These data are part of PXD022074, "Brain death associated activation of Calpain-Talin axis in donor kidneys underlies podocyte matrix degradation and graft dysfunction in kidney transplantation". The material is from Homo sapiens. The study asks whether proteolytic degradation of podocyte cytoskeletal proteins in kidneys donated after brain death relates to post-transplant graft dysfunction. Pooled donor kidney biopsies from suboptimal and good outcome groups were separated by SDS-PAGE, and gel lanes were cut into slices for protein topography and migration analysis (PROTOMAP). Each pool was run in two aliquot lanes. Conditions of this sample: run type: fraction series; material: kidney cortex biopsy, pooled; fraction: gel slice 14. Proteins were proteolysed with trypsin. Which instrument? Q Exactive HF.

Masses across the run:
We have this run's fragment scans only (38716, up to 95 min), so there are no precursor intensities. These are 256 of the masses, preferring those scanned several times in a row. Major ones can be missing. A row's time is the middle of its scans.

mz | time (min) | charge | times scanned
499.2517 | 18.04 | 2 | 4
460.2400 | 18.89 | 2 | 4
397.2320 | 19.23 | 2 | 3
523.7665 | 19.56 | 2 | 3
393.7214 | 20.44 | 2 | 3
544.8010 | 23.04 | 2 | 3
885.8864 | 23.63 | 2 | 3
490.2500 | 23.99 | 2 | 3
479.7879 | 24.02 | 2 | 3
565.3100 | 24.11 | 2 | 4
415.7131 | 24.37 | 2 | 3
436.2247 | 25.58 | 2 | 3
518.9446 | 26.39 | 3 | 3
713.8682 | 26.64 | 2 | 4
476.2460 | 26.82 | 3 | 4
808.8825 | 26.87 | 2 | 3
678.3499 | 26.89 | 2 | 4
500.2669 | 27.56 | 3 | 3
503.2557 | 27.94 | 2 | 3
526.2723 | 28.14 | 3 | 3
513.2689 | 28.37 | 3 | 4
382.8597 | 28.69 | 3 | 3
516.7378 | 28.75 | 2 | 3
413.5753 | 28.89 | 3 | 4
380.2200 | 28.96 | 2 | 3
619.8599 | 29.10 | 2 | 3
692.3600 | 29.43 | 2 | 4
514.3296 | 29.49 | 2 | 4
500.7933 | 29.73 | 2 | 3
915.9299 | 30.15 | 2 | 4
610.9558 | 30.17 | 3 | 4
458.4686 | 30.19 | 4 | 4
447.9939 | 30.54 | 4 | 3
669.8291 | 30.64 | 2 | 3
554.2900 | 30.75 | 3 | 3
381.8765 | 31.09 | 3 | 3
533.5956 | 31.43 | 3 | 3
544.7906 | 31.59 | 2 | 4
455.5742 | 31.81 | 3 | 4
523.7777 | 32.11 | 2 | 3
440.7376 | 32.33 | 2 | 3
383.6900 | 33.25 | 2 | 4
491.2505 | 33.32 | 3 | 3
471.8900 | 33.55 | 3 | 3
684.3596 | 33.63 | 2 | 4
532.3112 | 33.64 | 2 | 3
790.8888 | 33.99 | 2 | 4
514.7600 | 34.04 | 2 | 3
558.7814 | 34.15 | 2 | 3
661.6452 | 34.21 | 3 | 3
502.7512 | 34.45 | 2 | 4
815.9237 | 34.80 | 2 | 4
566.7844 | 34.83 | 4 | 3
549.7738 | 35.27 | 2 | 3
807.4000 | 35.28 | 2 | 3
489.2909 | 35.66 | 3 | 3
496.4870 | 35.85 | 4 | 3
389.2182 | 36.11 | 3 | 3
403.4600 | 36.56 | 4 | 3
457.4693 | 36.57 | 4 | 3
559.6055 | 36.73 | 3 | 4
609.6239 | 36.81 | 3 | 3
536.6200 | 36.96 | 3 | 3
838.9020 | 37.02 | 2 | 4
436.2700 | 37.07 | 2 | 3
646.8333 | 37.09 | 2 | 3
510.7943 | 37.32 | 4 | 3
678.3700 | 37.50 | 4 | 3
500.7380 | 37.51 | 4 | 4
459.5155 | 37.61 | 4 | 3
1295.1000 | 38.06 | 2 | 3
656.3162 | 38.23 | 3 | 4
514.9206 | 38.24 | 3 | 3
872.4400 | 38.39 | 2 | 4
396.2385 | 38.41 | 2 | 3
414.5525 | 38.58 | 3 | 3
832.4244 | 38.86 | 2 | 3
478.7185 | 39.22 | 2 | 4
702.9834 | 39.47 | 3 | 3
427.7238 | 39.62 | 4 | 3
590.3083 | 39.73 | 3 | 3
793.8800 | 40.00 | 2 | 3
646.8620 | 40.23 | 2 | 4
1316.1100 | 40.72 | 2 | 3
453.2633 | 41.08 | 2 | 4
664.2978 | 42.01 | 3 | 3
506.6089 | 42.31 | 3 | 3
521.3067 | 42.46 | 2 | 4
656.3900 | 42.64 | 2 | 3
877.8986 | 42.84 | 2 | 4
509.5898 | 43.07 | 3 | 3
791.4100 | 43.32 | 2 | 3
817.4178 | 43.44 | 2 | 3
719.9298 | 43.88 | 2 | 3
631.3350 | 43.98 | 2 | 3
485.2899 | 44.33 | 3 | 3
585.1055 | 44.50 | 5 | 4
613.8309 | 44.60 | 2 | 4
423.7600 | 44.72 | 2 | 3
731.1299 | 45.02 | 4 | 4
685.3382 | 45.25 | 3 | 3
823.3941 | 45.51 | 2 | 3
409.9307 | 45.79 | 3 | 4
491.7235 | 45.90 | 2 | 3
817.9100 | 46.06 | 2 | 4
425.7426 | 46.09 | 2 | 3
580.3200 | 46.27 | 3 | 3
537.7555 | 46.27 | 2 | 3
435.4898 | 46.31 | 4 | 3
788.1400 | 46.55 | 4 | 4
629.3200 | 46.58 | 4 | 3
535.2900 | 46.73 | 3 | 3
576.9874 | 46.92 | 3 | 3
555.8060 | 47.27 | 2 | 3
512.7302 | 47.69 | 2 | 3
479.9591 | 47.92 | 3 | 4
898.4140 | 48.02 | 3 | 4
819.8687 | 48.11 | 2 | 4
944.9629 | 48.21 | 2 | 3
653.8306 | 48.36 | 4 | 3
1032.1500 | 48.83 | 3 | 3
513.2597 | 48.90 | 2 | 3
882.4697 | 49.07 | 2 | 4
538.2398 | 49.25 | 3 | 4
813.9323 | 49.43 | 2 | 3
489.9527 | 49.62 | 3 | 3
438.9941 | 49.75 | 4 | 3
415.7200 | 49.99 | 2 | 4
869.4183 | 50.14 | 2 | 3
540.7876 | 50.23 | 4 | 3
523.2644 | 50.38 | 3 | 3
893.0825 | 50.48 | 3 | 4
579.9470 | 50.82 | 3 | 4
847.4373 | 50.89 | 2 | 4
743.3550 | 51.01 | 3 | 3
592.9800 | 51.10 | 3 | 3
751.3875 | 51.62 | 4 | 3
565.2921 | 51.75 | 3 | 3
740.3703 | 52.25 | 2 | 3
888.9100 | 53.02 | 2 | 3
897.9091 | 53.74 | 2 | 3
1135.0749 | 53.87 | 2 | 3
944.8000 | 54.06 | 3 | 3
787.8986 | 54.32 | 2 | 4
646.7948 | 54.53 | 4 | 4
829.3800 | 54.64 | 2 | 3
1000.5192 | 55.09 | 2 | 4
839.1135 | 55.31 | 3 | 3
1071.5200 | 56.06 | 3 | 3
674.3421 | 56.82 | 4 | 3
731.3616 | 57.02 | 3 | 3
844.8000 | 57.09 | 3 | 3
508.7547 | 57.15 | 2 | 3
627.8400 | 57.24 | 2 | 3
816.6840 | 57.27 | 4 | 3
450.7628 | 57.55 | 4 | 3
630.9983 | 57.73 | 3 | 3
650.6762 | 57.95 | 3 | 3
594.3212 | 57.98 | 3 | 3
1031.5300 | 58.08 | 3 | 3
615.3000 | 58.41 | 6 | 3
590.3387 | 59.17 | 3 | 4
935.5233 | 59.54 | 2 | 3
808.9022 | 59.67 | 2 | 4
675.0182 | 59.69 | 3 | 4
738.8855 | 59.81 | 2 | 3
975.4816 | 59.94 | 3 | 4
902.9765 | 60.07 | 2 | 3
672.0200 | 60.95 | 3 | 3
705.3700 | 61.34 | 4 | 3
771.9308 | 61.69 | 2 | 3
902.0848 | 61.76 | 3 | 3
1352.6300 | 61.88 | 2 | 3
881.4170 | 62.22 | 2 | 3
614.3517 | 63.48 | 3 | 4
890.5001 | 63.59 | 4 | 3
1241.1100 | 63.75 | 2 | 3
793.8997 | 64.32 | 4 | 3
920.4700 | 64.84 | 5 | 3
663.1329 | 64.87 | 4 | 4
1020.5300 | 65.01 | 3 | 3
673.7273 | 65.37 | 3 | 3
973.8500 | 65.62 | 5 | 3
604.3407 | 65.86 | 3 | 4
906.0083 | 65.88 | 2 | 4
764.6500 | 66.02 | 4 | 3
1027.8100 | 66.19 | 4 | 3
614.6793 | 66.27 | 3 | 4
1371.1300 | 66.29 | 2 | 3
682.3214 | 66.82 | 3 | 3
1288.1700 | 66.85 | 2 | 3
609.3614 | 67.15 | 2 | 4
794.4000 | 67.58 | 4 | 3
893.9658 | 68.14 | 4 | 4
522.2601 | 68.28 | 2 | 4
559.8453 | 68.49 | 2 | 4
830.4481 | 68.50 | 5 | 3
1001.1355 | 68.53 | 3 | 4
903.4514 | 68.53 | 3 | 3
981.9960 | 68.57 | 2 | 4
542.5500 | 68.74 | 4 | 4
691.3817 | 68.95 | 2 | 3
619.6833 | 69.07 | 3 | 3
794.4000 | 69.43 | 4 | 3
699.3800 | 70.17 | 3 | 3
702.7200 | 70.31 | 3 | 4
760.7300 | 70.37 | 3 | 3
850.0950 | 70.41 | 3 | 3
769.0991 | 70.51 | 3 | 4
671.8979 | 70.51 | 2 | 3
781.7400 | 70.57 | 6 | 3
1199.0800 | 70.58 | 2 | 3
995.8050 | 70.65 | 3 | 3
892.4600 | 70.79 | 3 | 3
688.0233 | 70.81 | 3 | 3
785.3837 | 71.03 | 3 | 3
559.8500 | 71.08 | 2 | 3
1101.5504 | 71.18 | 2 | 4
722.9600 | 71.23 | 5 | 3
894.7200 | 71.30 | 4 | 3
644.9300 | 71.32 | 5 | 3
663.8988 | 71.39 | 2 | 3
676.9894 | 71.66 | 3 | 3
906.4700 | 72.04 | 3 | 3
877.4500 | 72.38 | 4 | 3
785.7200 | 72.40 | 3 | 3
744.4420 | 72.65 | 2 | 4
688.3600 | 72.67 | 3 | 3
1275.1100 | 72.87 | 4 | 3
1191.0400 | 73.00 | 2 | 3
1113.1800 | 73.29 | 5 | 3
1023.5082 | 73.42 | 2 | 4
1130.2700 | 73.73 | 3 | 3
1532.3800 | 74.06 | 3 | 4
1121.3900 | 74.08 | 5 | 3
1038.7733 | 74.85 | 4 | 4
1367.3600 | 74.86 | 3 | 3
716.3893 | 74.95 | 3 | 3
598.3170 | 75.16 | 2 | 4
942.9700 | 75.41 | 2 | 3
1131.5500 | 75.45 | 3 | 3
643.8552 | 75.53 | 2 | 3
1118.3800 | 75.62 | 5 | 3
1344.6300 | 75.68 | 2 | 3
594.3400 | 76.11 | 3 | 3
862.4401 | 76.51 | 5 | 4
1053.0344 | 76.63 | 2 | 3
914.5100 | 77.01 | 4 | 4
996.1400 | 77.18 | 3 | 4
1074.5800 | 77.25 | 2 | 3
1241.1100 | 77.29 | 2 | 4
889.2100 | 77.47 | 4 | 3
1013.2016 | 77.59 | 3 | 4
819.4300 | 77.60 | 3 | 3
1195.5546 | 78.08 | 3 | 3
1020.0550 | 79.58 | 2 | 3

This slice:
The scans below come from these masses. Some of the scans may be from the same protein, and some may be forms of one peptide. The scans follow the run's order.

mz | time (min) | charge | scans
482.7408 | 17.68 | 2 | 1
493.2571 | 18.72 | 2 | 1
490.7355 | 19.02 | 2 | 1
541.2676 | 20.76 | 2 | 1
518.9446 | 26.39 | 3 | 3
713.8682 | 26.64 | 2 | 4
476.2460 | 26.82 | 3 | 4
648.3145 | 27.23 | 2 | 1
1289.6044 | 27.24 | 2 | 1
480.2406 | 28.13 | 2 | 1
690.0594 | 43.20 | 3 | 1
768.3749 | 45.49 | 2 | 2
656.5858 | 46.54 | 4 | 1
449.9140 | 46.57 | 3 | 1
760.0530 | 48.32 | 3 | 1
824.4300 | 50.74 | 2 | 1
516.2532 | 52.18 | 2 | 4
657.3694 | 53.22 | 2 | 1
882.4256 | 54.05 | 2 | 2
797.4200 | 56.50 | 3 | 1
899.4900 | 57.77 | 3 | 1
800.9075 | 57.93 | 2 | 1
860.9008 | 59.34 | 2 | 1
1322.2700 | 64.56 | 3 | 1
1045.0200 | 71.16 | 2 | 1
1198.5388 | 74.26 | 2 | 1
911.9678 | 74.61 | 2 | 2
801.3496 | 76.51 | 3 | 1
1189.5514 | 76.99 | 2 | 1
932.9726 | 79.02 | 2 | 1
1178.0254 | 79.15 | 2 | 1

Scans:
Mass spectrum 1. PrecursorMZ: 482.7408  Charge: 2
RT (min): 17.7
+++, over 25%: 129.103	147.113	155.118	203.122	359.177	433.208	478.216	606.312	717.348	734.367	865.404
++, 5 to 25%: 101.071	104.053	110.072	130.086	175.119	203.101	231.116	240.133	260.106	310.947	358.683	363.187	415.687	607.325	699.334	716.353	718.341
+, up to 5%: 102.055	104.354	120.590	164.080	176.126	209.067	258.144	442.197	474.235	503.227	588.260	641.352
Sequence: VMQKDSEK, very strong, 99%
Explained peaks:
- 101.071: Imm-Q
- 102.055: Imm-E
- 104.053: Imm-M
- 129.103: y1-H2O
- 130.086: y1-NH3
- 147.113: y1
- 203.122: a2
- 231.116: b2
- 258.144: y2-H2O
- 260.106: int(MQ)
- 358.683: y6-H2O(2+)
- 359.177: b3
- 363.187: y3
- 433.208: y7(2+)
- 474.235: p-NH3(2+)
- 478.216: y4
- 503.227: int(MQKD)
- 606.312: y5
- 716.353: y6-H2O
- 717.348: y6-NH3
- 734.367: y6
- 865.404: y7

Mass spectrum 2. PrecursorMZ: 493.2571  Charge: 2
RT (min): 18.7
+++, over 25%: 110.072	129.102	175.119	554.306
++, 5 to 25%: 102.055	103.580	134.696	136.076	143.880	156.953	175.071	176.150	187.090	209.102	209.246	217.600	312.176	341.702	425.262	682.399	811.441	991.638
Sequence: SSEKELHR, very strong, 99%
Explained peaks:
- 102.055: Imm-E
- 110.072: Imm-H
- 175.071: b2
- 175.119: y1
- 312.176: y2
- 341.702: y5(2+)
- 425.262: y3
- 554.306: y4
- 682.399: y5
- 811.441: y6

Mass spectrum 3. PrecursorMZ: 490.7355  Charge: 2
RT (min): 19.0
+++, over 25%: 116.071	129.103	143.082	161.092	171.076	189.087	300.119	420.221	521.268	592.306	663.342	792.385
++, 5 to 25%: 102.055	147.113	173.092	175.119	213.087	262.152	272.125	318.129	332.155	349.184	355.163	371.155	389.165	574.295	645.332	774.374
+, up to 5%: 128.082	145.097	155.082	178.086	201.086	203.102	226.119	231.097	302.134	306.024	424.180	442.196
Sequence: STQ(deam)AATASSR, very strong, 99%
Explained peaks:
- 143.082: int(AA)
- 145.097: int(AT-CO)
- 155.082: int(AT-H2O)
- 161.092: a2
- 171.076: b2-H2O
- 173.092: int(AT)
- 175.119: y1
- 189.087: b2
- 201.086: int(Q(deam)A)
- 203.102: int(TQ(deam)-CO)
- 213.087: int(TQ(deam)-H2O)
- 231.097: int(TQ(deam))
- 262.152: y2
- 272.125: int(Q(deam)AA)
- 300.119: b3-H2O
- 302.134: int(TQ(deam)A)
- 318.129: b3
- 332.155: y3-NH3
- 349.184: y3
- 371.155: b4-H2O
- 389.165: b4
- 420.221: y4
- 442.196: b5-H2O
- 521.268: y5
- 574.295: y6-H2O
- 592.306: y6
- 645.332: y7-H2O
- 663.342: y7
- 774.374: y8-H2O
- 792.385: y8

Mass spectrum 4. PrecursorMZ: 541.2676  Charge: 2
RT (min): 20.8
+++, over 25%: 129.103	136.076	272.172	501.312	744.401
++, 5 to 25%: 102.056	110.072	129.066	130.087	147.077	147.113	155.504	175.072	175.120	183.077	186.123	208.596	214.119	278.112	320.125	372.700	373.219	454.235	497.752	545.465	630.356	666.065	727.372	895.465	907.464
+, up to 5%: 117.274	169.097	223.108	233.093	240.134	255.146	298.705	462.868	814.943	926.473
Sequence: SSYNEKTPR, very strong, 99%
Explained peaks:
- 102.056: Imm-E
- 136.076: Imm-Y
- 147.077: a2
- 175.072: b2
- 175.120: y1
- 255.146: y2-NH3
- 272.172: y2
- 278.112: int(YN)
- 320.125: b3-H2O
- 372.700: y6(2+)
- 373.219: y3
- 454.235: y7(2+)
- 497.752: y8(2+)
- 501.312: y4
- 630.356: y5
- 727.372: y6-NH3
- 744.401: y6
- 907.464: y7

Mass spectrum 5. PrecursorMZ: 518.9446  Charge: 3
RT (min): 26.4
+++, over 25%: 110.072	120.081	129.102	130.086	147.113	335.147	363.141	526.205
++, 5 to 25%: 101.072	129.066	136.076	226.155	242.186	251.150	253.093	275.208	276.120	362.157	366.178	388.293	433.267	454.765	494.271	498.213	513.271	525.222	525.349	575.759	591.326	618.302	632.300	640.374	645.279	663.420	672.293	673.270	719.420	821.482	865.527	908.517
Sequence: QGGHYFPKDHLKK, very strong, 99%
Explained peaks:
- 101.072: a1
- 110.072: Imm-H
- 120.081: Imm-F
- 129.102: y1-H2O
- 130.086: y1-NH3
- 136.076: Imm-Y
- 147.113: y1
- 226.155: int(PK)
- 242.186: int(LK)
- 251.150: int(HL)
- 253.093: int(DH)
- 275.208: y2
- 362.157: b4-H2O
- 363.141: b4-NH3
- 366.178: int(DHL)
- 388.293: y3
- 433.267: y7(2+)
- 494.271: int(KDHL)
- 513.271: p-NH3(3+)
- 525.222: b5-H2O
- 525.349: y4
- 526.205: b5-NH3
- 575.759: b10-NH3(2+)
- 591.326: int(PKDHL)
- 632.300: b11-NH3(2+)
- 640.374: y5
- 672.293: b6-H2O
- 673.270: b6-NH3
- 719.420: int(PKDHLK)
- 865.527: y7

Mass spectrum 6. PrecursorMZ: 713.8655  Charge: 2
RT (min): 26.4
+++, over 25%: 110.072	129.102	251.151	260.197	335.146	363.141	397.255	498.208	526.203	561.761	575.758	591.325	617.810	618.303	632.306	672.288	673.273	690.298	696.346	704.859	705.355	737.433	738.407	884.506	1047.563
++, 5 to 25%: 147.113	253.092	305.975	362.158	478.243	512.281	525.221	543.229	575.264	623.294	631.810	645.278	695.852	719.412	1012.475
Relative to scan 5, this peptide measures about 128.10 Da lighter. Shared peaks include that scan's y1. Moved by the same mass: that scan's y3 to 260.197 (y2 here), y4 to 397.255 (y3 here), y5 to 512.281 (y4 here), y7 to 737.433 (y6 here).
Sequence: QGGHYFPKDHLK, very strong, 99%
Explained peaks:
- 110.072: Imm-H
- 129.102: y1-H2O
- 147.113: y1
- 251.151: int(HL)
- 253.092: int(DH)
- 260.197: y2
- 362.158: b4-H2O
- 363.141: b4-NH3
- 397.255: y3
- 478.243: int(PKDH)
- 512.281: y4
- 525.221: b5-H2O
- 526.203: b5-NH3
- 543.229: b5
- 575.264: b10-H2O(2+)
- 575.758: b10-NH3(2+)
- 591.325: int(PKDHL)
- 631.810: b11-H2O(2+)
- 632.306: b11-NH3(2+)
- 672.288: b6-H2O
- 673.273: b6-NH3
- 690.298: b6
- 704.859: p-H2O(2+)
- 705.355: p-NH3(2+)
- 719.412: y6-H2O
- 737.433: y6
- 884.506: y7
- 1012.475: b9-H2O
- 1047.563: y8

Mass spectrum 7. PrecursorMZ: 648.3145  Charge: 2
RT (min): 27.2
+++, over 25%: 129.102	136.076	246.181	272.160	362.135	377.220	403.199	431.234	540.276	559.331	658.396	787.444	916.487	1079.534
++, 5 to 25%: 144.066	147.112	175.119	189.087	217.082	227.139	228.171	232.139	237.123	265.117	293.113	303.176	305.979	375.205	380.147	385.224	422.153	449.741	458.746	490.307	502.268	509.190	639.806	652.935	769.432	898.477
Sequence: DTYEEVKQAGR, very strong, 99%
Explained peaks:
- 136.076: Imm-Y
- 175.119: y1
- 189.087: a2
- 217.082: b2
- 228.171: int(VK)
- 232.139: y2
- 237.123: int(TY-CO)
- 265.117: int(TY)
- 293.113: int(YE)
- 303.176: y3
- 362.135: b3-H2O
- 380.147: b3
- 385.224: y7-H2O(2+)
- 422.153: int(YEE)
- 431.234: y4
- 449.741: y8-H2O(2+)
- 458.746: y8(2+)
- 509.190: b4
- 540.276: y9(2+)
- 559.331: y5
- 639.806: p-NH3(2+)
- 658.396: y6
- 769.432: y7-H2O
- 787.444: y7
- 898.477: y8-H2O
- 916.487: y8
- 1079.534: y9

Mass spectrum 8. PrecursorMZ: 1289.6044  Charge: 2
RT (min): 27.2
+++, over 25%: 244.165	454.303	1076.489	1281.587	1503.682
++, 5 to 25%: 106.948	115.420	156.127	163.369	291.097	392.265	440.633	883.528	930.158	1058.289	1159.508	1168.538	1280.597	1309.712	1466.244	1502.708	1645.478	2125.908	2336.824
Sequence: STQAATASSRN(deam)SC(cam)AADDKATEPLPK, weak, 55%
Explained peaks:
- 244.165: y2
- 454.303: y4
- 883.528: y8
- 1076.489: b11
- 1159.508: b23-NH3(2+)
- 1280.597: p-H2O(2+)
- 1502.708: y14

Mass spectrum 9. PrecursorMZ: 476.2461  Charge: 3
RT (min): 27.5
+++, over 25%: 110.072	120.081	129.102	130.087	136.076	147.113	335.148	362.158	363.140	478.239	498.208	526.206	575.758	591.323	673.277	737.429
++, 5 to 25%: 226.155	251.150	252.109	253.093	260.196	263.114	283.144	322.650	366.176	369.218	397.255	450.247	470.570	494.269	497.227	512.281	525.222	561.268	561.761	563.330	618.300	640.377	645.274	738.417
Same neutral mass as scan 6, in a different charge state. Shared peaks include that scan's y1, y2, y3, y4 and y6.
Sequence: QGGHYFPKDHLK, very strong, 99%
Explained peaks:
- 110.072: Imm-H
- 120.081: Imm-F
- 129.102: y1-H2O
- 130.087: y1-NH3
- 136.076: Imm-Y
- 147.113: y1
- 226.155: int(PK)
- 251.150: int(HL)
- 252.109: int(GGH)
- 253.093: int(DH)
- 260.196: y2
- 263.114: b5-H2O(2+)
- 362.158: b4-H2O
- 363.140: b4-NH3
- 366.176: int(DHL)
- 369.218: y6(2+)
- 397.255: y3
- 470.570: p-NH3(3+)
- 478.239: int(PKDH)
- 494.269: y4-H2O
- 512.281: y4
- 525.222: b5-H2O
- 526.206: b5-NH3
- 575.758: b10-NH3(2+)
- 591.323: int(PKDHL)
- 640.377: y5
- 673.277: b6-NH3
- 737.429: y6

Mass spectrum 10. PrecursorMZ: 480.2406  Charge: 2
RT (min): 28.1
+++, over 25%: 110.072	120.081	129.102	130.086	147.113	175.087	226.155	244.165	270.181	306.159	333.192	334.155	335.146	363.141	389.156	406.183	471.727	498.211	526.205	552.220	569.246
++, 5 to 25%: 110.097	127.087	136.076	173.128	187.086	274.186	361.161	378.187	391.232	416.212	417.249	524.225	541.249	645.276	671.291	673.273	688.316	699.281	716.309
Sequence: (+26)-QGGHYFPK, weak, 60%
Explained peaks:
- 110.072: Imm-H
- 120.081: Imm-F
- 127.087: a1
- 129.102: y1-H2O
- 130.086: y1-NH3
- 136.076: Imm-Y
- 147.113: y1
- 226.155: y2-H2O
- 244.165: y2
- 378.187: a4
- 389.156: b4-NH3
- 391.232: y3
- 406.183: b4
- 471.727: p-NH3(2+)
- 541.249: a5
- 552.220: b5-NH3
- 569.246: b5
- 688.316: a6
- 699.281: b6-NH3
- 716.309: b6

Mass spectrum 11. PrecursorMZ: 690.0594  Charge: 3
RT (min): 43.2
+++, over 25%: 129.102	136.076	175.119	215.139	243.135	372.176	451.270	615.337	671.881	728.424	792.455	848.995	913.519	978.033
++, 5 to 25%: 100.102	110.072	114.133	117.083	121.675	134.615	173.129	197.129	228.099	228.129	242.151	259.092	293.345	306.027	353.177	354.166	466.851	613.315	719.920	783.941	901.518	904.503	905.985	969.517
Sequence: IEELQLIVNDKSQNLRR, strong, 90%
Explained peaks:
- 175.119: y1
- 215.139: a2
- 242.151: int(LQ)
- 243.135: b2
- 259.092: int(EE)
- 354.166: b3-H2O
- 372.176: b3
- 451.270: y7(2+)
- 613.315: b5
- 615.337: y10(2+)
- 671.881: y11(2+)
- 719.920: y12-NH3(2+)
- 728.424: y12(2+)
- 783.941: y13-NH3(2+)
- 792.455: y13(2+)
- 848.995: y14(2+)
- 901.518: y7
- 904.503: y15-H2O(2+)
- 913.519: y15(2+)
- 969.517: y16-NH3(2+)
- 978.033: y16(2+)

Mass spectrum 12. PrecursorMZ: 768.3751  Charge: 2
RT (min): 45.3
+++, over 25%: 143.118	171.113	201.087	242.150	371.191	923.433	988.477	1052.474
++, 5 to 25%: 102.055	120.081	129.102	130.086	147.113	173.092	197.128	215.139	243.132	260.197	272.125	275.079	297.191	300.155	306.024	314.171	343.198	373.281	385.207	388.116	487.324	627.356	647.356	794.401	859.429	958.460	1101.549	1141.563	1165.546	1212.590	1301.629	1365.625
Sequence: AVAEIEEM(ox)C(cam)NILK, very strong, 99%
Explained peaks:
- 102.055: Imm-E
- 129.102: y1-H2O
- 130.086: y1-NH3
- 143.118: a2
- 147.113: y1
- 171.113: b2
- 173.092: int(AE-CO)
- 201.087: int(AE)
- 215.139: int(EI-CO)
- 242.150: b3
- 243.132: int(EI)
- 260.197: y2
- 275.079: int(C(cam)N)
- 300.155: int(VAE)
- 314.171: int(AEI)
- 343.198: a4
- 371.191: b4
- 373.281: y3
- 487.324: y4
- 647.356: y5
- 859.429: y7-CH4SO
- 923.433: y7
- 988.477: y8-CH4SO
- 1052.474: y8

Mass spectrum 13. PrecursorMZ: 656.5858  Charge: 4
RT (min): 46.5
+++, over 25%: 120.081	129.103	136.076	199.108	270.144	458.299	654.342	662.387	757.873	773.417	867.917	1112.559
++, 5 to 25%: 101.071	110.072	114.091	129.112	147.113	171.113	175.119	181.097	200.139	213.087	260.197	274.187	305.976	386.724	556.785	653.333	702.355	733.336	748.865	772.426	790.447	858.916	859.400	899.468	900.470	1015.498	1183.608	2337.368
Sequence: (ac)-VGAVDADKHHSLGGQYGVQGFPTIK, very weak, 35%
Explained peaks:
- 101.071: Imm-Q
- 110.072: Imm-H
- 114.091: a1
- 120.081: Imm-F
- 129.103: y1-H2O
- 136.076: Imm-Y
- 147.113: y1
- 171.113: a2
- 181.097: b2-H2O
- 199.108: b2
- 260.197: y2
- 270.144: b3
- 386.724: y7-H2O(2+)
- 458.299: y4
- 662.387: y6
- 748.865: b15-H2O(2+)
- 757.873: b15(2+)
- 772.426: y7-H2O
- 773.417: y7-NH3
- 790.447: y7
- 858.916: b17-H2O(2+)
- 859.400: b17-NH3(2+)
- 867.917: b17(2+)

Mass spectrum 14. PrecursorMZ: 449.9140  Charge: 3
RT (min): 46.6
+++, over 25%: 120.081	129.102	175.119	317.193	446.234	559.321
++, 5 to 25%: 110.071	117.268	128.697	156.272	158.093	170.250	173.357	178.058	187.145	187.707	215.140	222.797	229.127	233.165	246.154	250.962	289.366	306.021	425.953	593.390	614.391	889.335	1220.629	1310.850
Sequence: EAKELAFLEAAR, strong, 90%
Explained peaks:
- 120.081: Imm-F
- 158.093: y1-NH3
- 175.119: y1
- 229.127: y2-NH3
- 246.154: y2
- 317.193: y3
- 446.234: y4
- 559.321: y5

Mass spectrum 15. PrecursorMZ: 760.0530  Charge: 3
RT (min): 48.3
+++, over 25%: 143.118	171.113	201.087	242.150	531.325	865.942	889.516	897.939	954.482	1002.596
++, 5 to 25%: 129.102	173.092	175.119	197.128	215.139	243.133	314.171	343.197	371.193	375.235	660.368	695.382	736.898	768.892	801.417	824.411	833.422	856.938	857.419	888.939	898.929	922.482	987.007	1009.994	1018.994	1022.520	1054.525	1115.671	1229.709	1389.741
Against scan 12, this peptide measures about 742.40 Da heavier. Recurring here: scan 12's b2, b3 and b4. Shifted by that mass: that scan's y1 to 889.516 (y8 here), y2 to 1002.596 (y9 here), y3 to 1115.671 (y10 here), y4 to 1229.709 (y11 here), y5 to 1389.741 (y12 here).
Sequence: AVAEIEEM(ox)C(cam)NILKTEGVTVR, very strong, 99%
Explained peaks:
- 143.118: a2
- 171.113: b2
- 173.092: int(AE-CO)
- 175.119: y1
- 201.087: int(AE)
- 215.139: int(EI-CO)
- 242.150: b3
- 243.133: int(EI)
- 314.171: int(AEI)
- 343.197: a4
- 371.193: b4
- 375.235: y3
- 531.325: y5
- 660.368: y6
- 695.382: y12(2+)
- 736.898: y13-CH4SO(2+)
- 768.892: y13(2+)
- 801.417: y14-CH4SO(2+)
- 824.411: y14-H2O(2+)
- 833.422: y14(2+)
- 865.942: y15-CH4SO(2+)
- 888.939: y15-H2O(2+)
- 889.516: y8
- 897.939: y15(2+)
- 922.482: y16-CH4SO(2+)
- 954.482: y16(2+)
- 987.007: y17-CH4SO(2+)
- 1002.596: y9
- 1009.994: y17-H2O(2+)
- 1018.994: y17(2+)
- 1022.520: y18-CH4SO(2+)
- 1054.525: y18(2+)
- 1115.671: y10
- 1229.709: y11
- 1389.741: y12

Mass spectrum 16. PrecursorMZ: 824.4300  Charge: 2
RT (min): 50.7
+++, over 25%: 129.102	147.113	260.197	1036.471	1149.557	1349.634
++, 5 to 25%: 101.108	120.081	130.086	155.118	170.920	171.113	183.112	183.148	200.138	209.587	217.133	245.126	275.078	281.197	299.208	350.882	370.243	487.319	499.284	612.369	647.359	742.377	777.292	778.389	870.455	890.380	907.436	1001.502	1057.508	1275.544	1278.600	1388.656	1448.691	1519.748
Relative to scan 12, this peptide measures about 112.11 Da heavier. Recurring here: scan 12's y1, y2, y4 and y5.
Sequence: KAVAEIEEMC(cam)NILK, very strong, 99%
Explained peaks:
- 101.108: a1
- 129.102: y1-H2O
- 130.086: y1-NH3
- 147.113: y1
- 171.113: int(AV)
- 183.112: b2-NH3
- 200.138: b2
- 260.197: y2
- 275.078: int(C(cam)N)
- 281.197: b3-H2O
- 299.208: b3
- 370.243: b4
- 487.319: y4
- 499.284: b5
- 612.369: b6
- 647.359: y5
- 742.377: b13-H2O(2+)
- 778.389: y6
- 870.455: b8
- 907.436: y7
- 1001.502: b9
- 1036.471: y8
- 1149.557: y9
- 1278.600: y10
- 1349.634: y11
- 1388.656: b12
- 1448.691: y12
- 1519.748: y13

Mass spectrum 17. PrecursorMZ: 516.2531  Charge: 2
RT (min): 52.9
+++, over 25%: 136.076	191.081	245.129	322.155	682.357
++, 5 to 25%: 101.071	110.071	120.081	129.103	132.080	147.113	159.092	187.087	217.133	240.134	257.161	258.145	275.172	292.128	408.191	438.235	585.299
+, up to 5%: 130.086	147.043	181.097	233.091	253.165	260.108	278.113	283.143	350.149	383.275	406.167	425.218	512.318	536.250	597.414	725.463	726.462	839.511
Sequence: YWPFYQK, very strong, 99%
Explained peaks:
- 101.071: Imm-Q
- 120.081: Imm-F
- 129.103: y1-H2O
- 130.086: y1-NH3
- 136.076: Imm-Y
- 147.113: y1
- 159.092: Imm-W
- 217.133: int(PF-CO)
- 245.129: int(PF)
- 257.161: y2-H2O
- 258.145: y2-NH3
- 275.172: y2
- 292.128: int(YQ)
- 322.155: a2
- 350.149: b2
- 408.191: int(PFY)
- 438.235: y3
- 536.250: int(PFYQ)
- 585.299: y4
- 682.357: y5

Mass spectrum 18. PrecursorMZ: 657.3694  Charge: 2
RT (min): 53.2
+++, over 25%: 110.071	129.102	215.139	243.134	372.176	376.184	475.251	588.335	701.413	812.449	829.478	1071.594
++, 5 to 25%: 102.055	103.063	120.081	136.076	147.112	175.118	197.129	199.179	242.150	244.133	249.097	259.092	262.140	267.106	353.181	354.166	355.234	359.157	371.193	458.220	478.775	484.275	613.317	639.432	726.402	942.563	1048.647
Compared with scan 11, the neutral mass is about 754.43 Da lighter. Shared peaks include that scan's b2, b3 and b5.
Sequence: IEELQLIVNDK, very strong, 99%
Explained peaks:
- 102.055: Imm-E
- 129.102: y1-H2O
- 147.112: y1
- 215.139: a2
- 242.150: int(LQ)
- 243.134: b2
- 259.092: int(EE)
- 262.140: y2
- 353.181: int(ELQ-H2O)
- 354.166: b3-H2O
- 355.234: int(LQL)
- 359.157: y3-NH3
- 371.193: int(ELQ)
- 372.176: b3
- 376.184: y3
- 458.220: y4-NH3
- 475.251: y4
- 484.275: int(ELQL)
- 588.335: y5
- 613.317: b5
- 701.413: y6
- 726.402: b6
- 812.449: y7-NH3
- 829.478: y7
- 942.563: y8
- 1071.594: y9

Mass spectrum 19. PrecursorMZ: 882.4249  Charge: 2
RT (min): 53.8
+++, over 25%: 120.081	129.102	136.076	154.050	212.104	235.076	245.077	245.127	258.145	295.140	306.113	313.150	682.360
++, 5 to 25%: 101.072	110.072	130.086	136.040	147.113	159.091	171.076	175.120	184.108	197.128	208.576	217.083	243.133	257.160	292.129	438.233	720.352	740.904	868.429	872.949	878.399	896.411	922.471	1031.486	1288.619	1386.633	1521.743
Against scan 17, this peptide measures about 732.34 Da heavier. The peaks in common include that scan's y1, y3 and y5.
Sequence: (+26)-ANTYEKYWPFYQK, strong, 85%
Explained peaks:
- 101.072: Imm-Q
- 120.081: Imm-F
- 129.102: y1-H2O
- 130.086: y1-NH3
- 136.076: Imm-Y
- 147.113: y1
- 159.091: Imm-W
- 184.108: a2
- 212.104: b2
- 245.127: int(PF)
- 257.160: y2-H2O
- 258.145: y2-NH3
- 292.129: int(YQ)
- 295.140: b3-H2O
- 313.150: b3
- 438.233: y3
- 682.360: y5
- 868.429: y6
- 878.399: b7-H2O
- 896.411: b7
- 1031.486: y7
- 1288.619: y9

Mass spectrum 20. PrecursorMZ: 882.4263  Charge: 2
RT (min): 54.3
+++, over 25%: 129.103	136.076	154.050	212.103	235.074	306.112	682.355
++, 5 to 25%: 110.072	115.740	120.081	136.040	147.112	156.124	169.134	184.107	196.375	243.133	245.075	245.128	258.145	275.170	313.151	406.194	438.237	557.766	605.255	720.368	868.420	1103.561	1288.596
Same precursor as scan 19 and at about the same time. Shared peaks include that scan's b2, b3, y1, y3, y5 and y6.
Sequence: (+26)-ANTYEKYWPFYQK, strong, 85%
Explained peaks:
- 120.081: Imm-F
- 129.103: y1-H2O
- 136.076: Imm-Y
- 147.112: y1
- 184.107: a2
- 212.103: b2
- 245.128: int(PF)
- 258.145: y2-NH3
- 275.170: y2
- 313.151: b3
- 438.237: y3
- 605.255: b5
- 682.355: y5
- 868.420: y6

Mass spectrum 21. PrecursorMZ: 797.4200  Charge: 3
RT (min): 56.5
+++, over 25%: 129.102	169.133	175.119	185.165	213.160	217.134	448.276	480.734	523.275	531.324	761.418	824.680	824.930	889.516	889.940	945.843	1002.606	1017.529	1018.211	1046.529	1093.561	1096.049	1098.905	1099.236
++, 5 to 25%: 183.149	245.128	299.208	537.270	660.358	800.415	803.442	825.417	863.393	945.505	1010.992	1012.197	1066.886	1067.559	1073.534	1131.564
Against scan 16, the neutral mass is about 742.39 Da heavier. The peaks in common include scan 16's b3. Shifted by that mass: scan 16's y1 to 889.516 (y8 here), y2 to 1002.606 (y9 here).
Sequence: KAVAEIEEMC(cam)NILKTEGVTVR, very strong, 99%
Explained peaks:
- 175.119: y1
- 299.208: b3
- 531.324: y5
- 660.358: y6
- 761.418: y7
- 825.417: y14(2+)
- 889.516: y8
- 889.940: y15(2+)
- 1002.606: y9
- 1010.992: y17(2+)
- 1046.529: y18(2+)
- 1096.049: y19(2+)
- 1131.564: y20(2+)

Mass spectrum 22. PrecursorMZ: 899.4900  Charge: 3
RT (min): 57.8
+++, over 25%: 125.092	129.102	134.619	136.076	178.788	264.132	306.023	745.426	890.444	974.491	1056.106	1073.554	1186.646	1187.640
Sequence: QYYLSKIEELQLIVNDKSQNLR picked at isotope +2, weak, 60%
Explained peaks:
- 136.076: Imm-Y
- 264.132: a2
- 745.426: y6
- 974.491: y8
- 1073.554: y9
- 1186.646: y10
- 1187.640: y10 13C

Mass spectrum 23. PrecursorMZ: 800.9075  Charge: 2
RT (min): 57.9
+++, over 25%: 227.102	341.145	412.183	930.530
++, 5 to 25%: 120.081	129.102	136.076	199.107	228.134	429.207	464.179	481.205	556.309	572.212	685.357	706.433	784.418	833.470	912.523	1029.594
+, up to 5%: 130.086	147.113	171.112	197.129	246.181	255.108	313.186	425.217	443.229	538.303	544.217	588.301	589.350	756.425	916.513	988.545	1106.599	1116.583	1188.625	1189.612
Sequence: (+26)-AENAC(cam)VPPFTIEVK, strong, 90%
Explained peaks:
- 120.081: Imm-F
- 129.102: y1-H2O
- 130.086: y1-NH3
- 147.113: y1
- 197.129: int(VP)
- 199.107: a2
- 227.102: b2
- 246.181: y2
- 341.145: b3
- 412.183: b4
- 443.229: int(PPFT)
- 544.217: a5
- 556.309: int(PPFTI)
- 572.212: b5
- 588.301: int(PFTIE)
- 589.350: y5
- 685.357: int(PPFTIE)
- 833.470: y7
- 912.523: y8-H2O
- 930.530: y8
- 1029.594: y9
- 1189.612: y10

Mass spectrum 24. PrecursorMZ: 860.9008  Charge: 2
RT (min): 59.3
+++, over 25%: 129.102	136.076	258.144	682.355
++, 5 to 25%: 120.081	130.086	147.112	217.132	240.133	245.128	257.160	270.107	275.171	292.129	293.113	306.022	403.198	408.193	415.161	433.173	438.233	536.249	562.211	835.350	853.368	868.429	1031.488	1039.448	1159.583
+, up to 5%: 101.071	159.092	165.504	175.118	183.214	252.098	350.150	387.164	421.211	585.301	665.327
Against scan 19, the neutral mass is about 43.05 Da lighter. The peaks in common include scan 19's y1, y3, y5, y6 and y7. Moved by the same mass: scan 19's b3 to 270.107, b7 to 853.368.
Sequence: AN(-nh3)TYEKYWPFYQK, moderate, 70%
Explained peaks:
- 101.071: Imm-Q
- 120.081: Imm-F
- 129.102: y1-H2O
- 130.086: y1-NH3
- 136.076: Imm-Y
- 147.112: y1
- 159.092: Imm-W
- 217.132: int(PF-CO)
- 245.128: int(PF)
- 252.098: b3-H2O
- 257.160: y2-H2O
- 258.144: y2-NH3
- 270.107: b3
- 275.171: y2
- 292.129: int(YQ)
- 293.113: int(YE)
- 350.150: int(YW)
- 408.193: int(PFY)
- 415.161: b4-H2O
- 421.211: y3-NH3
- 433.173: b4
- 438.233: y3
- 536.249: int(PFYQ)
- 562.211: b5
- 585.301: y4
- 665.327: y5-NH3
- 682.355: y5
- 835.350: b7-H2O
- 853.368: b7
- 868.429: y6
- 1031.488: y7
- 1039.448: b8
- 1159.583: y8

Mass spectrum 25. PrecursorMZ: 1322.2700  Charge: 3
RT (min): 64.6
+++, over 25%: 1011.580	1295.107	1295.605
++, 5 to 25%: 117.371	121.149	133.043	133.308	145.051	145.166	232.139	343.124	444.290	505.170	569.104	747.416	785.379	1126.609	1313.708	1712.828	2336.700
Sequence: N(deam)SC(cam)AADDKATEPLPKDC(cam)PVSSYNEWDPLEEVIVGR picked at isotope +2, very weak, 30%; NSC(cam)AADDKATEPLPKDC(cam)PVSSYN(deam)EWDPLEEVIVGR picked at isotope +2, very weak, 25%; NSC(cam)AADDKATEPLPKDC(cam)PVSSYNEWDPLEEVIVGR picked at isotope +3, very weak, 5%
Explained peaks (top candidate):
- 133.043: Imm-C(cam)
- 232.139: y2
- 444.290: y4
- 505.170: b5
- 1011.580: y9
- 1126.609: y10
- 1295.107: y22(2+)
- 1295.605: y22(2+) 13C

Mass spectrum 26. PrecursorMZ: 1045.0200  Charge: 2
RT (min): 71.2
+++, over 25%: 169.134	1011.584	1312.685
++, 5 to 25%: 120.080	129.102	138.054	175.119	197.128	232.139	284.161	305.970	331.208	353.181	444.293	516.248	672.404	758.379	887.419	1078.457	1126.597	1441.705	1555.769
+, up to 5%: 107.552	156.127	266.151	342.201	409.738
Sequence: PVSSYNEWDPLEEVIVGR, very strong, 99%
Explained peaks:
- 169.134: a2
- 175.119: y1
- 197.128: b2
- 232.139: y2
- 266.151: b3-H2O
- 284.161: b3
- 331.208: y3
- 342.201: int(EVI)
- 353.181: b4-H2O
- 444.293: y4
- 516.248: b5-H2O
- 672.404: y6
- 1011.584: y9
- 1078.457: b9
- 1126.597: y10
- 1312.685: y11
- 1555.769: y13

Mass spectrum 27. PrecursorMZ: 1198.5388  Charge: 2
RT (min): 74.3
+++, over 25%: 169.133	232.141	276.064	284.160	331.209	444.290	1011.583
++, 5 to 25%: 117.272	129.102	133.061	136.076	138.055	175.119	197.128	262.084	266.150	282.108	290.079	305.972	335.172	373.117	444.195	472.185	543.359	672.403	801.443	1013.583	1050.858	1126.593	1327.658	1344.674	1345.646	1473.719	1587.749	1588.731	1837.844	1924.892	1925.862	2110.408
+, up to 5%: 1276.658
Relative to scan 26, the neutral mass is about 307.04 Da heavier. Recurring here: scan 26's y1, y2, y3, y4, y6, y9 and y10.
Sequence: DC(cam)PVSSYNEW(diox)DPLEEVIVGR, strong, 90%
Explained peaks:
- 136.076: Imm-Y
- 169.133: int(PV-CO)
- 175.119: y1
- 197.128: int(PV)
- 232.141: y2
- 266.150: int(PVS-H2O)
- 276.064: b2
- 284.160: int(PVS)
- 331.209: y3
- 373.117: b3
- 444.290: y4
- 472.185: b4
- 543.359: y5
- 672.403: y6
- 801.443: y7
- 1011.583: y9
- 1126.593: y10
- 1327.658: y11-NH3
- 1344.674: y11
- 1473.719: y12
- 1587.749: y13
- 1837.844: y15
- 1924.892: y16

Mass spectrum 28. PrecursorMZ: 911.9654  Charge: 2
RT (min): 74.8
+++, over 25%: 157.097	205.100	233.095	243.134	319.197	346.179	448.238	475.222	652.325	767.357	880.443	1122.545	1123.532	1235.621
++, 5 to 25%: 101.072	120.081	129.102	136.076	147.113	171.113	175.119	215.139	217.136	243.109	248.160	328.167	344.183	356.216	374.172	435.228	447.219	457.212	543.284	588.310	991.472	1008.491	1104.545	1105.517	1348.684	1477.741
Sequence: TMLELLNQLDGFEATK, very strong, 99%
Explained peaks:
- 101.072: Imm-Q
- 120.081: Imm-F
- 129.102: y1-H2O
- 147.113: y1
- 205.100: a2
- 215.139: int(LE-CO)
- 233.095: b2
- 243.109: int(NQ)
- 243.134: int(LE)
- 248.160: y2
- 319.197: y3
- 328.167: b3-H2O
- 346.179: b3
- 356.216: int(LEL)
- 374.172: int(MLE)
- 448.238: y4
- 457.212: b4-H2O
- 475.222: b4
- 588.310: b5
- 652.325: y6
- 767.357: y7
- 880.443: y8
- 991.472: y9-NH3
- 1008.491: y9
- 1104.545: y10-H2O
- 1105.517: y10-NH3
- 1122.545: y10
- 1235.621: y11
- 1477.741: y13

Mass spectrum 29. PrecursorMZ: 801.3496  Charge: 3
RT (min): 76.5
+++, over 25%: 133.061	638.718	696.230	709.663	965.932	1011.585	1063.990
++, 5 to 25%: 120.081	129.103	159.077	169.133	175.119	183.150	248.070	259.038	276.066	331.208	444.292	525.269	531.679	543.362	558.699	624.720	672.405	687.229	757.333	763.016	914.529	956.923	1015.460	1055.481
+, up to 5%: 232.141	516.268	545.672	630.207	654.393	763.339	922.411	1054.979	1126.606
Against scan 27, this peptide measures about 5.96 Da heavier. The peaks in common include scan 27's y1, y2, y3, y4, y5, y6, y9 and y10.
Sequence: DC(cam)PVSSYNEWDPLEEVIVGR with a calcium ion in place of two protons (+37.947 Da) (unlocalised), strong, 90%
Explained peaks:
- 175.119: y1
- 232.141: y2
- 248.070: a2
- 276.066: b2
- 331.208: y3
- 444.292: y4
- 543.362: y5
- 654.393: y6-H2O
- 672.405: y6
- 709.663: y18(3+)
- 914.529: y8
- 922.411: y15(2+)
- 956.923: y16-H2O(2+)
- 965.932: y16(2+)
- 1011.585: y9
- 1015.460: y17(2+)
- 1054.979: y18-H2O(2+)
- 1055.481: y18-NH3(2+)
- 1063.990: y18(2+)
- 1126.606: y10

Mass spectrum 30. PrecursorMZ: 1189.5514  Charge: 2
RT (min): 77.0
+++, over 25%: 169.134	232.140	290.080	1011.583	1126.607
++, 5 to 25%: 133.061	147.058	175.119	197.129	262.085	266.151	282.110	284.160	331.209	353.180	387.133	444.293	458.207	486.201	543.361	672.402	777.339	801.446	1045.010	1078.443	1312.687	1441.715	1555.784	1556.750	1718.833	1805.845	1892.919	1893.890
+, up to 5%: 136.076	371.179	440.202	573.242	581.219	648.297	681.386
Sequence: no confident match

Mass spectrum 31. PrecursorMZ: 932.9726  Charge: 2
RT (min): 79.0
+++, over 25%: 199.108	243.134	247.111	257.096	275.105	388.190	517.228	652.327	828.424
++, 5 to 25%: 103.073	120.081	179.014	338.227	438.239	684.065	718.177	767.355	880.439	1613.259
Sequence: (+26)-TM(ox)LELLNQLDGFEATK, weak, 40%
Explained peaks:
- 120.081: Imm-F
- 243.134: int(LE)
- 247.111: a2
- 257.096: b2-H2O
- 275.105: b2
- 388.190: b3
- 517.228: b4
- 652.327: y6
- 767.355: y7
- 880.439: y8

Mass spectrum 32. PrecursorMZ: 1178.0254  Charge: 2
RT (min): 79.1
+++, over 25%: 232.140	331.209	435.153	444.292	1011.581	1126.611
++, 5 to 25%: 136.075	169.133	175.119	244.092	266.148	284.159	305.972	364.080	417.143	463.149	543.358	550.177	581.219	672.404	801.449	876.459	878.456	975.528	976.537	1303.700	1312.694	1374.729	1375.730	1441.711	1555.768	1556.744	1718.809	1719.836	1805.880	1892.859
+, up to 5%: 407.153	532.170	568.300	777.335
Compared with scan 27, this peptide measures about 41.03 Da lighter. Recurring here: that scan's y2, y3, y4, y5, y6, y7, y9 and y10.
Sequence: DC(triox)PVSSYNEWDPLEEVIVGR, strong, 85%
Explained peaks:
- 136.075: Imm-Y
- 175.119: y1
- 232.140: y2
- 244.092: int(NE)
- 266.148: int(PVS-H2O)
- 284.159: int(PVS)
- 331.209: y3
- 364.080: b3
- 407.153: int(YNE)
- 435.153: a4
- 444.292: y4
- 463.149: b4
- 532.170: b5-H2O
- 543.358: y5
- 550.177: b5
- 568.300: int(PLEEV)
- 672.404: y6
- 801.449: y7
- 1011.581: y9
- 1126.611: y10
- 1312.694: y11
- 1441.711: y12
- 1555.768: y13
- 1718.809: y14
- 1805.880: y15

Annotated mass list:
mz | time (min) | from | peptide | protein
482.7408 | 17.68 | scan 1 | VMQKDSEK | PSMC5
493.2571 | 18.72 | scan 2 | SSEKELHR | SERPINA5
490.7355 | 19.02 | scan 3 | STQ(deam)AATASSR | GATM
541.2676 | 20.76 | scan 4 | SSYNEKTPR | BPNT2
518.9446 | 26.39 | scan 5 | QGGHYFPKDHLKK | GATM
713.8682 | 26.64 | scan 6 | QGGHYFPKDHLK | GATM
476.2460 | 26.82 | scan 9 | QGGHYFPKDHLK | GATM
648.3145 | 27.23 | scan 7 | DTYEEVKQAGR | PCYT2
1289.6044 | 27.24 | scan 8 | STQAATASSRN(deam)SC(cam)AADDKATEPLPK (uncertain) | GATM, if the peptide is right
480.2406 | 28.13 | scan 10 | (+26)-QGGHYFPK (uncertain) | GATM, if the peptide is right
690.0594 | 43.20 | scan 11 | IEELQLIVNDKSQNLRR | PSMC5
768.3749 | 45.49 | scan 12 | AVAEIEEM(ox)C(cam)NILK | GATM
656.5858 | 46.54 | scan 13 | (ac)-VGAVDADKHHSLGGQYGVQGFPTIK (only a guess) | PDIA6, if the peptide is right
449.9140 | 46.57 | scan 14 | EAKELAFLEAAR | PCYT2
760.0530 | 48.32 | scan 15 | AVAEIEEM(ox)C(cam)NILKTEGVTVR | GATM
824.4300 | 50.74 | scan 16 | KAVAEIEEMC(cam)NILK | GATM
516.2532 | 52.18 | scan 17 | YWPFYQK | GATM
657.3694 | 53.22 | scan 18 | IEELQLIVNDK | PSMC5
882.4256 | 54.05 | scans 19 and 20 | (+26)-ANTYEKYWPFYQK | GATM
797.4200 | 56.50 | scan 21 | KAVAEIEEMC(cam)NILKTEGVTVR | GATM
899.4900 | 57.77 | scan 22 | QYYLSKIEELQLIVNDKSQNLR picked at isotope +2 (uncertain) | PSMC5, if the peptide is right
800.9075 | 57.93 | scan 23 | (+26)-AENAC(cam)VPPFTIEVK | GATM
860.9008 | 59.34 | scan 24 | AN(-nh3)TYEKYWPFYQK (uncertain) | GATM, if the peptide is right
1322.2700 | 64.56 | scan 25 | N(deam)SC(cam)AADDKATEPLPKDC(cam)PVSSYNEWDPLEEVIVGR picked at isotope +2 (only a guess) | GATM, if the peptide is right
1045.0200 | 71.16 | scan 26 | PVSSYNEWDPLEEVIVGR | GATM
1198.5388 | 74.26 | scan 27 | DC(cam)PVSSYNEW(diox)DPLEEVIVGR | GATM
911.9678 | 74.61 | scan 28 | TMLELLNQLDGFEATK | PSMC5
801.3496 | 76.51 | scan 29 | DC(cam)PVSSYNEWDPLEEVIVGR and a calcium ion in place of two protons (+37.947 Da), position not fixed by the fragments | GATM
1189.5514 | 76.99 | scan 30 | unlabelled | -
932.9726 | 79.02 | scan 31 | (+26)-TM(ox)LELLNQLDGFEATK (only a guess) | PSMC5, if the peptide is right
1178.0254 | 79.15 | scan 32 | DC(triox)PVSSYNEWDPLEEVIVGR | GATM

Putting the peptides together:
- Scans 1, 11, 18 and 28: 4 peptides of 26S proteasome regulatory subunit 8 (PSMC5, P62195). These scans cover residues 28-44, 272-287 and 390-397 of its 406 residues. Scans 22 and 31 may belong here too.
- Scans 3, 5, 6, 9, 12, 15, 16, 17, 19, 20, 21, 23, 26, 27, 29 and 32: 12 peptides of Glycine amidinotransferase, mitochondrial (GATM, P50440). These scans cover residues 38-47 and 63-142 of its 423 residues. Scans 8, 10, 24 and 25 may belong here too.
- Scans 7 and 14: 2 peptides of Ethanolamine-phosphate cytidylyltransferase (PCYT2, Q99447). These scans cover residues 124-134 and 364-375 of its 389 residues.